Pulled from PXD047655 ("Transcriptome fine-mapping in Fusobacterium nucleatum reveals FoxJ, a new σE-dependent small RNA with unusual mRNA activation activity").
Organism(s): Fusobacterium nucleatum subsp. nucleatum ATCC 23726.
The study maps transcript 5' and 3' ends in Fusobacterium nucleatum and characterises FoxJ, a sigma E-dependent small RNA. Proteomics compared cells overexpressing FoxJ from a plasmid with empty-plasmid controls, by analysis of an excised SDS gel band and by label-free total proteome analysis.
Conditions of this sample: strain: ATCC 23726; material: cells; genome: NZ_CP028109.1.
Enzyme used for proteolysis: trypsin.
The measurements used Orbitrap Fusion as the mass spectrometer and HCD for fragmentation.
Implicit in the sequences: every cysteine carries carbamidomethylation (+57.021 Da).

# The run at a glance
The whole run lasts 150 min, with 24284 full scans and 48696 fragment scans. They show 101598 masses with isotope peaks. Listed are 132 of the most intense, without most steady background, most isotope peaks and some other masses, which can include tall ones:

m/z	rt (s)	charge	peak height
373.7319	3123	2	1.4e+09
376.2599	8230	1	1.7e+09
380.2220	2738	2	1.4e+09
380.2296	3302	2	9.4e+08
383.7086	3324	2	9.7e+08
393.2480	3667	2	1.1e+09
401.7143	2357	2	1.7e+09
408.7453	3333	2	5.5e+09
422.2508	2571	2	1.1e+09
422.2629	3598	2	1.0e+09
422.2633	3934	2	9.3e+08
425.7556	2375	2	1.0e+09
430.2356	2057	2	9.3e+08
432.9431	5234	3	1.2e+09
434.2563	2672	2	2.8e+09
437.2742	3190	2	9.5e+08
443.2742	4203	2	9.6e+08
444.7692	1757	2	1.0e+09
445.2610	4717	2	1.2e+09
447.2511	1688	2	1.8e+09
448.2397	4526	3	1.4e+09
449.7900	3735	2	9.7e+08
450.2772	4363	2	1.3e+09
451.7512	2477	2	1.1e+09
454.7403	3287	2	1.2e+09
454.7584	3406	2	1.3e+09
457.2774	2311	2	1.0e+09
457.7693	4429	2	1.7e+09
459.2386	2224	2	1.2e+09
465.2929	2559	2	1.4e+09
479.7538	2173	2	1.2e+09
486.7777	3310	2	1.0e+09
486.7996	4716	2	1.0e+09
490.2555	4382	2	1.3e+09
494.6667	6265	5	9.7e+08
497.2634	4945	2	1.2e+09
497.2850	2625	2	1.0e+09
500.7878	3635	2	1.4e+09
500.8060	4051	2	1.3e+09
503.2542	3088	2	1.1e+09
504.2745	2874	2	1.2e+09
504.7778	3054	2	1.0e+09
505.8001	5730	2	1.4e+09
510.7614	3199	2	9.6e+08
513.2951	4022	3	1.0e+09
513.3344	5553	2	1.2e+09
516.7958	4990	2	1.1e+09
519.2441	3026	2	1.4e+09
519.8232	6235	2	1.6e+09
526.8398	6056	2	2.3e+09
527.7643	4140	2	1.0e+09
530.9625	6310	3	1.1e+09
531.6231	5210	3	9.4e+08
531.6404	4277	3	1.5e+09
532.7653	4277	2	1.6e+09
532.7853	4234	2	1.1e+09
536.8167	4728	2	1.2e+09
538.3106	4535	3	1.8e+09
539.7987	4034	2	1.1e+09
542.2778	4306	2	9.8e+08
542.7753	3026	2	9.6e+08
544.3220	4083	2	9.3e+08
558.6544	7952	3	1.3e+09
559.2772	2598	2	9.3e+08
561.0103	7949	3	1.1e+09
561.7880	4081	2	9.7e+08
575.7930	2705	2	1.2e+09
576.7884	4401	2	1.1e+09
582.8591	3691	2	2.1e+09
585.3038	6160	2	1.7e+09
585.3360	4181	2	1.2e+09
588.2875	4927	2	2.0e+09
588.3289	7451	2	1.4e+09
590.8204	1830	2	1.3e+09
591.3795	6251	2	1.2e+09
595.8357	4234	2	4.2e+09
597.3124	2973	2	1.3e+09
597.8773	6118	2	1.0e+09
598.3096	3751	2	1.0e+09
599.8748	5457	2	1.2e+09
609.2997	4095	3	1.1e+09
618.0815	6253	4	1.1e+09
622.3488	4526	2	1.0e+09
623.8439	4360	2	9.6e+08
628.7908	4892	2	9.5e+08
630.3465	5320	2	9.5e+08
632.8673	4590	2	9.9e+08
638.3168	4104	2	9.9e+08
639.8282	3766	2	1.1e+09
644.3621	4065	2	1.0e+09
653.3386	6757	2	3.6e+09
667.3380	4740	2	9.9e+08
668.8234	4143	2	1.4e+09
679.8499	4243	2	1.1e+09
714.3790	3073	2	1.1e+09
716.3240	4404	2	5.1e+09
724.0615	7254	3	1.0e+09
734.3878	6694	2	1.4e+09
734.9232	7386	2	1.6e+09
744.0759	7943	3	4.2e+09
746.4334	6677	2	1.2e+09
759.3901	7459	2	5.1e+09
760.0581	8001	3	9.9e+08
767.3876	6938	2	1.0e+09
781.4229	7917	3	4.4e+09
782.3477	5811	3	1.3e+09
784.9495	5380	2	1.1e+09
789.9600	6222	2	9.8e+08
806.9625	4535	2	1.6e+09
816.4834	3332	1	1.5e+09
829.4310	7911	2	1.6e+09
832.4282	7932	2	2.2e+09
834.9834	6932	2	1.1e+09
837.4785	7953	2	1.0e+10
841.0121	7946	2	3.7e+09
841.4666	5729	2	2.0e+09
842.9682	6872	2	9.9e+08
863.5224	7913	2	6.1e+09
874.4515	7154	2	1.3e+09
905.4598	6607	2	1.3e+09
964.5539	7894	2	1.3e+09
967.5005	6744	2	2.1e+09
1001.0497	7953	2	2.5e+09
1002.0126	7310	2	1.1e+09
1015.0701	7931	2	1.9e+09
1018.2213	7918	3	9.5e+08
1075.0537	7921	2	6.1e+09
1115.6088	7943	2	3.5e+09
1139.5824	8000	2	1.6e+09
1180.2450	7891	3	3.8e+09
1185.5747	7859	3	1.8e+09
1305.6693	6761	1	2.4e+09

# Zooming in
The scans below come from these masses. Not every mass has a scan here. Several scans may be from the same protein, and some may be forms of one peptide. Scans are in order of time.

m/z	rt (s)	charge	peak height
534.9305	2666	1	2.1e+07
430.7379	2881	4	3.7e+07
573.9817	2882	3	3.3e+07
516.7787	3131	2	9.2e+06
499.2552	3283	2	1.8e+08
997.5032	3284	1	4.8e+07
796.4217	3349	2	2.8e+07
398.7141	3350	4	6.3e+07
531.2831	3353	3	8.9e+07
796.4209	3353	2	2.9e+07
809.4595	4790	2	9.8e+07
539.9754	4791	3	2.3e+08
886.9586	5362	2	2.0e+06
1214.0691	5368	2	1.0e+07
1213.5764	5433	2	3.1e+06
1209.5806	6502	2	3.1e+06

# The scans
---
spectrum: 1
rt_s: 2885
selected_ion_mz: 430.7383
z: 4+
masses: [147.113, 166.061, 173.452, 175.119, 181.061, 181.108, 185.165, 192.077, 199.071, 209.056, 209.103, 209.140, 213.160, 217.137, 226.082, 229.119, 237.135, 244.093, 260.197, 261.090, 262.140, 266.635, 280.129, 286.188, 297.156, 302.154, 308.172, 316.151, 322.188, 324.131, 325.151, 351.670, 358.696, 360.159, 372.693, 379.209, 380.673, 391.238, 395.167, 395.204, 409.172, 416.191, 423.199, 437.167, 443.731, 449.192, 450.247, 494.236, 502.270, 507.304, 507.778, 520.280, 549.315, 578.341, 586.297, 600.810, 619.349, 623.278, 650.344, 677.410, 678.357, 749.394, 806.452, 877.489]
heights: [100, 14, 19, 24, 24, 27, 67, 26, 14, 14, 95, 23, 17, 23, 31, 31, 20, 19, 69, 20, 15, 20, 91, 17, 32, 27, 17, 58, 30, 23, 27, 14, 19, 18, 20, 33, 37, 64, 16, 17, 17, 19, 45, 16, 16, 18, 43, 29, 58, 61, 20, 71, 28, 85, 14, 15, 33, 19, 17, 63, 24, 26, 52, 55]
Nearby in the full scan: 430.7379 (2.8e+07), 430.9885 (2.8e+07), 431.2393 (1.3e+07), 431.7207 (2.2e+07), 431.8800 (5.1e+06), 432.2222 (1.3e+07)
Interpretation: VLAHVGEHAEVAGFRK
Estimated confidence: secure, 99%
Alternative assignments: nothing close
Protein: Trigger factor (tig, Q8R5Z2)
Peak identities:
ion	m/z
y1	147.11
y4	507.30
y5	578.34
y6	677.41
y7	806.45
y8	877.49
y9^2+	507.78
y11^2+	600.81
y12^2+	650.34
b2	213.16
y2-NH3	286.19
a2	185.17
int. AHV	308.17
int. LAH	322.19
int. GEH	324.13
int. GEHA	395.17
int. HVGE	423.20

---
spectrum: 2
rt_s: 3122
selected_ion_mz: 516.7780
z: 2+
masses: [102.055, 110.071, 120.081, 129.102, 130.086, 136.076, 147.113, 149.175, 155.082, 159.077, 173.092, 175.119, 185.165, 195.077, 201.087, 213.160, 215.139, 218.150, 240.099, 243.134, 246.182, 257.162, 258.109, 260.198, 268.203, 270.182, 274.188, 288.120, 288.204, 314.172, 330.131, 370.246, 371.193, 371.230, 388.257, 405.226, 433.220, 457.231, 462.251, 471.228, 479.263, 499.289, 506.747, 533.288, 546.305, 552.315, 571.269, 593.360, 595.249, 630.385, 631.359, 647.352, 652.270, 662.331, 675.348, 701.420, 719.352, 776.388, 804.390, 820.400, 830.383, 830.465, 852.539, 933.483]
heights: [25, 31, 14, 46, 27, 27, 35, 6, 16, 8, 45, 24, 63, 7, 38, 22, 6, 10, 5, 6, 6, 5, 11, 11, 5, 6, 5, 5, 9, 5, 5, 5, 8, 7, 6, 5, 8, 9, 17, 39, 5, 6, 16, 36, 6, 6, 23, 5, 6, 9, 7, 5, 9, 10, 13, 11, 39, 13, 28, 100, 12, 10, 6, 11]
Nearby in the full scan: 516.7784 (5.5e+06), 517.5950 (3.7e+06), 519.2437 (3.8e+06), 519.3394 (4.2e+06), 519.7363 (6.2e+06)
Interpretation: VLTGEAGMVR
Estimated confidence: secure, 99%
Alternative assignments: nothing close
Protein: phosphoserine phosphatase (FN0091, Q8RH24)
Peak identities:
ion	m/z
y1	175.12
y2	274.19
y3	405.23
y4	462.25
y5	533.29
y6	662.33
y7	719.35
y8	820.40
y9	933.48
b2	213.16
b4	371.23
y2-NH3	257.16
a2	185.17
int. GEA-H2O	240.10
int. GEA	258.11
int. TGE	288.12
immonium E	102.06
Looks chimeric with: REFIEEHAEYVK (3+), giving y1 147.11, y2 246.18, b3 433.22, b4 546.31, b5 675.35, b6 804.39

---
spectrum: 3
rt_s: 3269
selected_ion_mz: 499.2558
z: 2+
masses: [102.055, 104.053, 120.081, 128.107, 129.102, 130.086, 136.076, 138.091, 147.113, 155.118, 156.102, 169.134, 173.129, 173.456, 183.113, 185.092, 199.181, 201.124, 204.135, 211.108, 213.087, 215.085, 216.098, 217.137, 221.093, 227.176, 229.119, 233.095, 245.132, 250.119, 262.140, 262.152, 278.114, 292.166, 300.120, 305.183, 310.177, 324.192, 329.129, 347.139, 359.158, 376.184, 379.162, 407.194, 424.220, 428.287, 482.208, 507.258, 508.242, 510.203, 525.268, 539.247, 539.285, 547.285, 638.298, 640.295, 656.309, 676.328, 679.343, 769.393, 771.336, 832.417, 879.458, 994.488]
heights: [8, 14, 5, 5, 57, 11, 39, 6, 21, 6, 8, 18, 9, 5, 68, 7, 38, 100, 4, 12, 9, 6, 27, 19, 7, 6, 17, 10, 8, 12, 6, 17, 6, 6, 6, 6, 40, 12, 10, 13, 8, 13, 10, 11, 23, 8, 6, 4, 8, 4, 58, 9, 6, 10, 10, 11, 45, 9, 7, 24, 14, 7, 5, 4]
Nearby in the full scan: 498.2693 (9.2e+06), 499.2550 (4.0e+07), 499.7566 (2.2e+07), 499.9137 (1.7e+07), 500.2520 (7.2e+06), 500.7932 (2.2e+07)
Interpretation: EVLMTNYK
Estimated confidence: secure, 98%
Alternative assignments: nothing close
Protein: Trigger factor (tig, Q8R5Z2)
Peak identities:
ion	m/z
y1	147.11
y2	310.18
y3	424.22
y4	525.27
y5	656.31
y6	769.39
b2	229.12
y1-H2O	129.10
y1-NH3	130.09
y2-H2O	292.17
y3-NH3	407.19
y4-H2O	507.26
y4-NH3	508.24
y5-H2O	638.30
b2-H2O	211.11
b3-H2O	324.19
a1	102.06
a2	201.12
int. MT-H2O	215.09
int. TN	216.10
int. LM-CO	217.14
int. MT	233.10
int. LM	245.13
int. NY-CO	250.12
int. NY	278.11
int. MTN-H2O	329.13
int. MTN	347.14
int. TNY	379.16
int. MTNY	510.20
immonium M	104.05
immonium Y	136.08

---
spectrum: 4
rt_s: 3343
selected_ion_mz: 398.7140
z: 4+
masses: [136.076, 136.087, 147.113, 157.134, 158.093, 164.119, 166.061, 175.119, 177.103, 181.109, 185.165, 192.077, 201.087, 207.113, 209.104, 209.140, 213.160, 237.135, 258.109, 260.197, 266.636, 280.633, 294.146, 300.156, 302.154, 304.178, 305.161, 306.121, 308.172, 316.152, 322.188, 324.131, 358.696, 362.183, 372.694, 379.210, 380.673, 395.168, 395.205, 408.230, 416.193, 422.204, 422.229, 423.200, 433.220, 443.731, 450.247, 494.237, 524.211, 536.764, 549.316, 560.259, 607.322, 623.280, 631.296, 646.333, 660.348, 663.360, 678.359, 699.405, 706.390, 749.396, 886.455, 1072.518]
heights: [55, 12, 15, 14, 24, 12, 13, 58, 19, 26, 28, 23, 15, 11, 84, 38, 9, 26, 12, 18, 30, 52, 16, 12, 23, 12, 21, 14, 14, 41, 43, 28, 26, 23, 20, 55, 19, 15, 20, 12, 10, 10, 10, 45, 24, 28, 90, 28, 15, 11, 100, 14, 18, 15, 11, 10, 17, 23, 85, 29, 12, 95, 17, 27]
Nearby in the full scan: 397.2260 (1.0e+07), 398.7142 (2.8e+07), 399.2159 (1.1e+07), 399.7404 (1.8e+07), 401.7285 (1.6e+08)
Relative to scan 1, the neutral mass is about 128.10 Da lighter. Recurring here: scan 1's b2. Moved by the same mass: scan 1's y4 to 379.21 (y3 here), y5 to 450.25 (y4 here), y6 to 549.32 (y5 here), y7 to 678.36 (y6 here), y8 to 749.40 (y7 here).
Interpretation: VLAHVGEHAEVAGFR
Estimated confidence: secure, 99%
Alternative assignments: nothing close
Protein: Trigger factor (tig, Q8R5Z2)
Peak identities:
ion	m/z
y1	175.12
y2	322.19
y3	379.21
y4	450.25
y5	549.32
y6	678.36
y7	749.40
y8	886.46
y8^2+	443.73
y10	1072.52
y10^2+	536.76
b2	213.16
b7	706.39
b8^2+	422.23
b12^2+	607.32
y1-NH3	158.09
y2-H2O	304.18
y2-NH3	305.16
y3-NH3	362.18
y4-NH3	433.22
y6-H2O	660.35
a2	185.17
int. AH-CO	181.11
int. AE	201.09
int. AH	209.10
int. HV-CO	209.14
int. HV	237.14
int. AEV	300.16
int. GEH-H2O	306.12
int. AHV	308.17
int. GEH	324.13
int. GEHA	395.17
int. HVGE	423.20

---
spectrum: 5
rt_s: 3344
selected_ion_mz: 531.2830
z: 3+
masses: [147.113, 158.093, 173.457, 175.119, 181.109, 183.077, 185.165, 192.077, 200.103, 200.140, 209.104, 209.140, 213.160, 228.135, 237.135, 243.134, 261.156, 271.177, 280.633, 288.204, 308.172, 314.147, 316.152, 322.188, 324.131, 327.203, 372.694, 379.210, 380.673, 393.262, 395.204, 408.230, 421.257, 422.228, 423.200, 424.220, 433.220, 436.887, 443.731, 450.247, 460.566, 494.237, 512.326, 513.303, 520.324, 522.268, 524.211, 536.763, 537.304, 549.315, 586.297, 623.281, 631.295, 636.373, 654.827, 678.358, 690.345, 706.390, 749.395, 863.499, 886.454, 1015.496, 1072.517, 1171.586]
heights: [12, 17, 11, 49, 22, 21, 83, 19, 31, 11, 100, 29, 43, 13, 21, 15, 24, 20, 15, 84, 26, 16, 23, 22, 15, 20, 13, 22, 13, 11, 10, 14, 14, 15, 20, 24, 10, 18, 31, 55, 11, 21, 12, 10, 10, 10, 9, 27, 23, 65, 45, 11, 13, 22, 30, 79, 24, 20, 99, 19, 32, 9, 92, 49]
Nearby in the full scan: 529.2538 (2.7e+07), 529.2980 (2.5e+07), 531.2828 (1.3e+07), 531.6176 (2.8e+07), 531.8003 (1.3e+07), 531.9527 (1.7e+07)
Same neutral mass as scan 4, in a different charge state and at about the same time. Recurring here: scan 4's y4, y5, y6, y7, y8, y8^2+, y10 and y10^2+.
Interpretation: VLAHVGEHAEVAGFR
Estimated confidence: secure, 99%
Alternative assignments: nothing close
Protein: Trigger factor (tig, Q8R5Z2)
Peak identities:
ion	m/z
y1	175.12
y2	322.19
y3	379.21
y4	450.25
y5	549.32
y6	678.36
y7	749.40
y8	886.45
y8^2+	443.73
y9	1015.50
y10	1072.52
y10^2+	536.76
y11	1171.59
y11^2+	586.30
y12^2+	654.83
y12^3+	436.89
y13^2+	690.35
y13^3+	460.57
b2	213.16
b4	421.26
b5	520.32
b7	706.39
b8^2+	422.23
b10^2+	522.27
y1-NH3	158.09
y4-NH3	433.22
a2	185.17
a4	393.26
int. AH-CO	181.11
int. AH	209.10
int. HV-CO	209.14
int. VAG	228.14
int. HV	237.14
int. AHV	308.17
int. GEH	324.13
int. HVGE	423.20
Looks chimeric with: AQNIVLYNK (2+), giving y1 147.11, b2 200.10, y2 261.16, b3 314.15, y3 424.22, y4 537.30, y5 636.37, y7 863.50

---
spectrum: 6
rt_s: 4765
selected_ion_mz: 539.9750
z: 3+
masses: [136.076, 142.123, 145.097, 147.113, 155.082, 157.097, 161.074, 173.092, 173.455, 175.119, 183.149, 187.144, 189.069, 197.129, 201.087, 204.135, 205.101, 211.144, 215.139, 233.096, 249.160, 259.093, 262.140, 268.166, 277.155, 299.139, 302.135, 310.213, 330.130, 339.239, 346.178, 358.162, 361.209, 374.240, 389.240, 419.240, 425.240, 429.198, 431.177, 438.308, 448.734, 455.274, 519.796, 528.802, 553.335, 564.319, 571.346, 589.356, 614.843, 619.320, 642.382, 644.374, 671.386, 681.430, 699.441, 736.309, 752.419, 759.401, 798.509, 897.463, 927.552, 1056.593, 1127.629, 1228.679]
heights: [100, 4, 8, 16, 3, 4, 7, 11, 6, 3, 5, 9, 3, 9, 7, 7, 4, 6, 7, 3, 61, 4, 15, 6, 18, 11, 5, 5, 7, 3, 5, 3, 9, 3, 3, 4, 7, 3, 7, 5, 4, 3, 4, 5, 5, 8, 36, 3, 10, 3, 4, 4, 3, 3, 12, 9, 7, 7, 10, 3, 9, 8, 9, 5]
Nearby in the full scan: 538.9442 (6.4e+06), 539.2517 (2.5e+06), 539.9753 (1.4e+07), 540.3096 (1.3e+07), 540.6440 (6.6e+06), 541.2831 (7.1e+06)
Interpretation: LYLTAEEVKPIVDK
Estimated confidence: secure, 99%
Alternative assignments: nothing close
Protein: a variant or close relative of Trigger factor (tig, Q8R5Z2)
Peak identities:
ion	m/z
y1	147.11
y2	262.14
y3	361.21
y5	571.35
y6	699.44
y7	798.51
y8	927.55
y9	1056.59
y9^2+	528.80
y10	1127.63
y10^2+	564.32
y11	1228.68
y11^2+	614.84
y12^2+	671.39
b2	277.16
y5-H2O	553.34
y6-H2O	681.43
y8-H2O^2+	455.27
y9-H2O^2+	519.80
a2	249.16
int. TA-CO	145.10
int. TA-H2O	155.08
int. TA	173.09
int. PI-CO	183.15
int. LT-CO	187.14
int. LT-H2O	197.13
int. AE	201.09
int. PI	211.14
int. LT	215.14
int. EE	259.09
int. TAE	302.14
int. PIV	310.21
int. AEE	330.13
int. KPI	339.24
int. EEV	358.16
int. PIVD	425.24
int. AEEV	429.20
int. TAEE	431.18
int. VKPI	438.31
immonium Y	136.08

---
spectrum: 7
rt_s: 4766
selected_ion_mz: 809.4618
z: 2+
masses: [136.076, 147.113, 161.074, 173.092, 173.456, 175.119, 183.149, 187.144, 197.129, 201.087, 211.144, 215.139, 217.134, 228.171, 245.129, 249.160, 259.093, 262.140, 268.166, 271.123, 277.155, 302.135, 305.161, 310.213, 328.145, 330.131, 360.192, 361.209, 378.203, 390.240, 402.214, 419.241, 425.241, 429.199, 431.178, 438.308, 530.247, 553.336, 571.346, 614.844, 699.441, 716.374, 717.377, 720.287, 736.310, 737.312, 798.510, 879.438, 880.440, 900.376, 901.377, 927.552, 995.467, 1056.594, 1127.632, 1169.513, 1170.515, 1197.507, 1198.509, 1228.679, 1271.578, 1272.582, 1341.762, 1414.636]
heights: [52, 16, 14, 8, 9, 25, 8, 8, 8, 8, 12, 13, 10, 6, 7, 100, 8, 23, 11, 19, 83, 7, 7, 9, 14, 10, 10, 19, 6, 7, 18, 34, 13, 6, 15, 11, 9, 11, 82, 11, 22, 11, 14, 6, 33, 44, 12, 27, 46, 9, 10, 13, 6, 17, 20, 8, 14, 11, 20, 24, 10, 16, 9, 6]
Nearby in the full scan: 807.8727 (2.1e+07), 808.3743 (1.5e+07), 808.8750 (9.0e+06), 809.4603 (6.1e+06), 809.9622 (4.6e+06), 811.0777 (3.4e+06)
The same neutral mass as scan 6, in a different charge state and at about the same time. Shared peaks include that scan's y5, y6, y7, y8, y9, y10, y11 and y11^2+.
Interpretation: LYLTAEEVKPIVDK
Estimated confidence: secure, 99%
Alternative assignments: nothing close
Protein: a variant or close relative of Trigger factor (tig, Q8R5Z2)
Peak identities:
ion	m/z
y1	147.11
y2	262.14
y3	361.21
y5	571.35
y6	699.44
y7	798.51
y8	927.55
y9	1056.59
y10	1127.63
y11	1228.68
y11^2+	614.84
y12	1341.76
b2	277.16
b3	390.24
y5-H2O	553.34
a2	249.16
int. TA	173.09
int. PI-CO	183.15
int. LT-CO	187.14
int. LT-H2O	197.13
int. AE	201.09
int. PI	211.14
int. LT	215.14
int. VK	228.17
int. EE	259.09
int. TAE	302.14
int. PIV	310.21
int. AEE	330.13
int. YLT-H2O	360.19
int. YLT	378.20
int. PIVD	425.24
int. AEEV	429.20
int. TAEE	431.18
int. VKPI	438.31
immonium Y	136.08

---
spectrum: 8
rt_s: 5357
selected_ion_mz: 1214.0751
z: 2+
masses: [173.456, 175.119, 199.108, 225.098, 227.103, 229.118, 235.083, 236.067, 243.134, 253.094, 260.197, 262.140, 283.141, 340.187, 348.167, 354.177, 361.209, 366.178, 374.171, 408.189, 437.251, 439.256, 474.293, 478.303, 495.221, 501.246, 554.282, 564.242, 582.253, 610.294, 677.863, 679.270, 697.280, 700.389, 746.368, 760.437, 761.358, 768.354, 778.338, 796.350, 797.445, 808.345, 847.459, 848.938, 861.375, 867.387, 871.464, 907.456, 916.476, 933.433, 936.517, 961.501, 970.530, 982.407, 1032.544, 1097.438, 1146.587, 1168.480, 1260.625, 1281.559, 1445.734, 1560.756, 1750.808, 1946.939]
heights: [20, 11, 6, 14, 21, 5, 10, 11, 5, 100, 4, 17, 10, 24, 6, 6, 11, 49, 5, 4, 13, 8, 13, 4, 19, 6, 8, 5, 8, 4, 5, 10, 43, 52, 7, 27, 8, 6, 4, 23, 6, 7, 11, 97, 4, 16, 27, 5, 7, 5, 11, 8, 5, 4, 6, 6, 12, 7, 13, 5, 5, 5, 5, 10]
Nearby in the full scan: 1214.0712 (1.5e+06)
Interpretation: DHIESDVAN[Deamidated]DAINANFPEIVDK
Estimated confidence: secure, 99%
Alternative assignments: nothing close
Protein: Trigger factor (tig, Q8R5Z2)
Peak identities:
ion	m/z
y2	262.14
y3	361.21
y4	474.29
y6	700.39
y7	847.46
y8	961.50
y9	1032.54
y10	1146.59
y13	1445.73
y14	1560.76
b2	253.09
b3	366.18
b4	495.22
b5	582.25
b6	697.28
b7	796.35
b8	867.39
b9	982.41
b10	1097.44
b11	1168.48
b12	1281.56
b2-H2O	235.08
b3-H2O	348.17
b5-H2O	564.24
b6-H2O	679.27
b7-H2O	778.34
a2	225.10
a7	768.35
int. PE-CO	199.11
int. PE	227.10
int. IE	243.13
int. PEI	340.19
int. FPE	374.17
int. PEIV	439.26
int. PEIVD	554.28

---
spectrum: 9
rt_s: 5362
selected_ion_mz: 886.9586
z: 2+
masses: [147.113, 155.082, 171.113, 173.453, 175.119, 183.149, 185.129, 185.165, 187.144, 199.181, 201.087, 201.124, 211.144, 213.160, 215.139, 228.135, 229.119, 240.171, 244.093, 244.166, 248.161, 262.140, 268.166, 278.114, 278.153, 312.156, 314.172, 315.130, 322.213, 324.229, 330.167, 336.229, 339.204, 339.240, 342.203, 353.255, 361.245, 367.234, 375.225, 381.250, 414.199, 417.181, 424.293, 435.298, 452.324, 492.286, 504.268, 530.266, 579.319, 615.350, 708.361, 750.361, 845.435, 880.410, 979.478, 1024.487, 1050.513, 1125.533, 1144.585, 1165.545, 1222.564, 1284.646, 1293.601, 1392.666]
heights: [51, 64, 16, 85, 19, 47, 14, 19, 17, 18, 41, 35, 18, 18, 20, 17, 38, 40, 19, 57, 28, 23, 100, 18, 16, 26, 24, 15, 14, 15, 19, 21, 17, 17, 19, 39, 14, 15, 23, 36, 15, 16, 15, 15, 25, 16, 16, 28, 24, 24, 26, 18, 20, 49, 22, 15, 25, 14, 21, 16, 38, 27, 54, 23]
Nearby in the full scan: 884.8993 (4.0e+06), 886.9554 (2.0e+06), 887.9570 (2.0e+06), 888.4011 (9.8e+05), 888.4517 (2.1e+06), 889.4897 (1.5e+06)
Interpretation: GPILVAGDAVGDESMLTK
Estimated confidence: secure, 99%
Alternative assignments: nothing close
Protein: phosphoserine phosphatase (FN0091, Q8RH24)
Peak identities:
ion	m/z
y1	147.11
y2	248.16
y3	361.25
y4	492.29
y5	579.32
y6	708.36
y8	880.41
y9	979.48
y10	1050.51
y11	1165.55
y12	1222.56
y13	1293.60
y14	1392.67
b2	155.08
b3	268.17
b4	381.25
a3	240.17
a4	353.26
int. VAG	228.14
int. AGD	244.09
int. AGDA	315.13
int. PIL	324.23
Looks chimeric with: EALLGM[Oxidation]DALNQVEIDK (2+), giving b2 201.09, y2 262.14, b3 314.17, y3 375.23, y4 504.27, y7 845.44, y10 1144.59

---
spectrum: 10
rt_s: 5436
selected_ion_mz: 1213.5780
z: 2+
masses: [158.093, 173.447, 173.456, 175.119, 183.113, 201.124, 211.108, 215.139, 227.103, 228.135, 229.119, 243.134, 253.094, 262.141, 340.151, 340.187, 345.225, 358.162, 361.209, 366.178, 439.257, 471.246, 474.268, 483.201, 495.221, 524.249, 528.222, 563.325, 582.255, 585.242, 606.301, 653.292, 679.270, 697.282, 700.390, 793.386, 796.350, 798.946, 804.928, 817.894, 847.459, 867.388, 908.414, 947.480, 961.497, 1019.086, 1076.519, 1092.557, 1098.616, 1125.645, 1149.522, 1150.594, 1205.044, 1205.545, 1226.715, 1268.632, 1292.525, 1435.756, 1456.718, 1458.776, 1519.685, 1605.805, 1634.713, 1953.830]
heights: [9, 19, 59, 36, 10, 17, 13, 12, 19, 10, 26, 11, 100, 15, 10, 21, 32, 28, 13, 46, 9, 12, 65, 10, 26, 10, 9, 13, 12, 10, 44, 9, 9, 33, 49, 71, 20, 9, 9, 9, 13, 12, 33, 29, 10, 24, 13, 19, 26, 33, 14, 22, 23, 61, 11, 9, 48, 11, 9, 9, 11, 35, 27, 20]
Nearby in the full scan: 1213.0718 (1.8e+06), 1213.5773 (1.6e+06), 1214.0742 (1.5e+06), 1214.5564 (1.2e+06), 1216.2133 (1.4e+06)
Against scan 8, this peptide measures about 0.99 Da lighter. Recurring here: scan 8's b6, b7, b8, y2, y3, y6, y7 and y8.
Interpretation: DHIESDVANDAINANFPEIVDK
Estimated confidence: secure, 99%
Alternative assignments: nothing close
Protein: Trigger factor (tig, Q8R5Z2)
Peak identities:
ion	m/z
y2	262.14
y3	361.21
y6	700.39
y7	847.46
y8	961.50
b2	253.09
b3	366.18
b4	495.22
b5	582.26
b6	697.28
b7	796.35
b8	867.39
b6-H2O	679.27
int. PEI	340.19
int. PEIV	439.26

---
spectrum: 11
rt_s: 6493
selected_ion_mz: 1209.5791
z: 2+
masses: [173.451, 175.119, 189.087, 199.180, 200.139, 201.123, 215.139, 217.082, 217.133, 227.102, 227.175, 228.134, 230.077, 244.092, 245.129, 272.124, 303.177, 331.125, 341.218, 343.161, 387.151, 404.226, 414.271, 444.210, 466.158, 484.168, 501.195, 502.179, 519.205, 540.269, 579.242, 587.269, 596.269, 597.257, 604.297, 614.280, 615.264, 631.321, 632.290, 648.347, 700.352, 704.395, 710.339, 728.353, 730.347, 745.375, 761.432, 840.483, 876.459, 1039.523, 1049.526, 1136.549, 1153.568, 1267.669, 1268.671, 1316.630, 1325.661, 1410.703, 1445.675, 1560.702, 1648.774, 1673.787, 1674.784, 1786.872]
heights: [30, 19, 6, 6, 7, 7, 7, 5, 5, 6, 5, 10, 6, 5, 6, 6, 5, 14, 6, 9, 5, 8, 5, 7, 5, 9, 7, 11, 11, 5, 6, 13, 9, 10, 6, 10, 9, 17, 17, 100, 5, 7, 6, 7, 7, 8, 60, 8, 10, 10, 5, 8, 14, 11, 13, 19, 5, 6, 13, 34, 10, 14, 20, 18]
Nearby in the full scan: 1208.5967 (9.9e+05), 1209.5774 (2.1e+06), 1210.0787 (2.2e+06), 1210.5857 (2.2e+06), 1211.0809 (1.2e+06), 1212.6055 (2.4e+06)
Interpretation: STTDNILIDEYNYDIPFTQR
Estimated confidence: probable, 95%
Alternative assignments: nothing close
Protein: phosphoserine phosphatase (FN0091, Q8RH24)
Peak identities:
ion	m/z
y1	175.12
y2	303.18
y3	404.23
y5	648.35
y6	761.43
y7	876.46
y8	1039.52
y9	1153.57
y10	1316.63
y11	1445.68
y12	1560.70
y13	1673.79
y14	1786.87
b2	189.09
b5	519.21
b6	632.29
b7	745.38
y5-NH3	631.32
y9-NH3	1136.55
b3-H2O	272.12
b4-H2O	387.15
b5-H2O	501.20
b5-NH3	502.18
b6-H2O	614.28
b6-NH3	615.26
b7-NH3	728.35
a6	604.30
int. IL-CO	199.18
int. NI-CO	200.14
int. TD	217.08
int. PF-CO	217.13
int. IL	227.18
int. NI	228.13
int. DN	230.08
int. PF	245.13
int. TDN	331.13
int. NIL	341.22
int. DNI	343.16
int. TDNI	444.21
y13 isotope	1674.78

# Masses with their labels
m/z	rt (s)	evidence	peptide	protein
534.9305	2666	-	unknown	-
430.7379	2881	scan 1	VLAHVGEHAEVAGFRK	tig
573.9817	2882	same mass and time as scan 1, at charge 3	VLAHVGEHAEVAGFRK	tig
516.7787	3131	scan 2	VLTGEAGMVR	phosphoserine phosphatase (Q8RH24)
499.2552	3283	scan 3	EVLMTNYK	tig
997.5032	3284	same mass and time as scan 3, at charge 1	EVLMTNYK	tig
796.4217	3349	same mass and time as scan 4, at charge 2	VLAHVGEHAEVAGFR	tig
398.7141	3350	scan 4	VLAHVGEHAEVAGFR	tig
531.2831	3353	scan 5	VLAHVGEHAEVAGFR	tig
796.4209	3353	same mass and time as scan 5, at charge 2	VLAHVGEHAEVAGFR	tig
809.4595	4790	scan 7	LYLTAEEVKPIVDK	a variant or close relative of tig
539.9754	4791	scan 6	LYLTAEEVKPIVDK	a variant or close relative of tig
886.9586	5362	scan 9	GPILVAGDAVGDESMLTK	phosphoserine phosphatase (Q8RH24)
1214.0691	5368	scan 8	DHIESDVAN[Deamidated]DAINANFPEIVDK	tig
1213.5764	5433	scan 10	DHIESDVANDAINANFPEIVDK	tig
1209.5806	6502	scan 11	STTDNILIDEYNYDIPFTQR	phosphoserine phosphatase (Q8RH24)

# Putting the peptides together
- Scans 1, 3, 4, 5, 6, 7, 8 and 10: 5 peptides of Trigger factor (tig, Q8R5Z2) or of its close relatives.
- Scans 2, 9 and 11: 3 peptides of phosphoserine phosphatase (FN0091, Q8RH24). These scans cover residues 198-207, 270-289 and 308-325 of its 366 residues.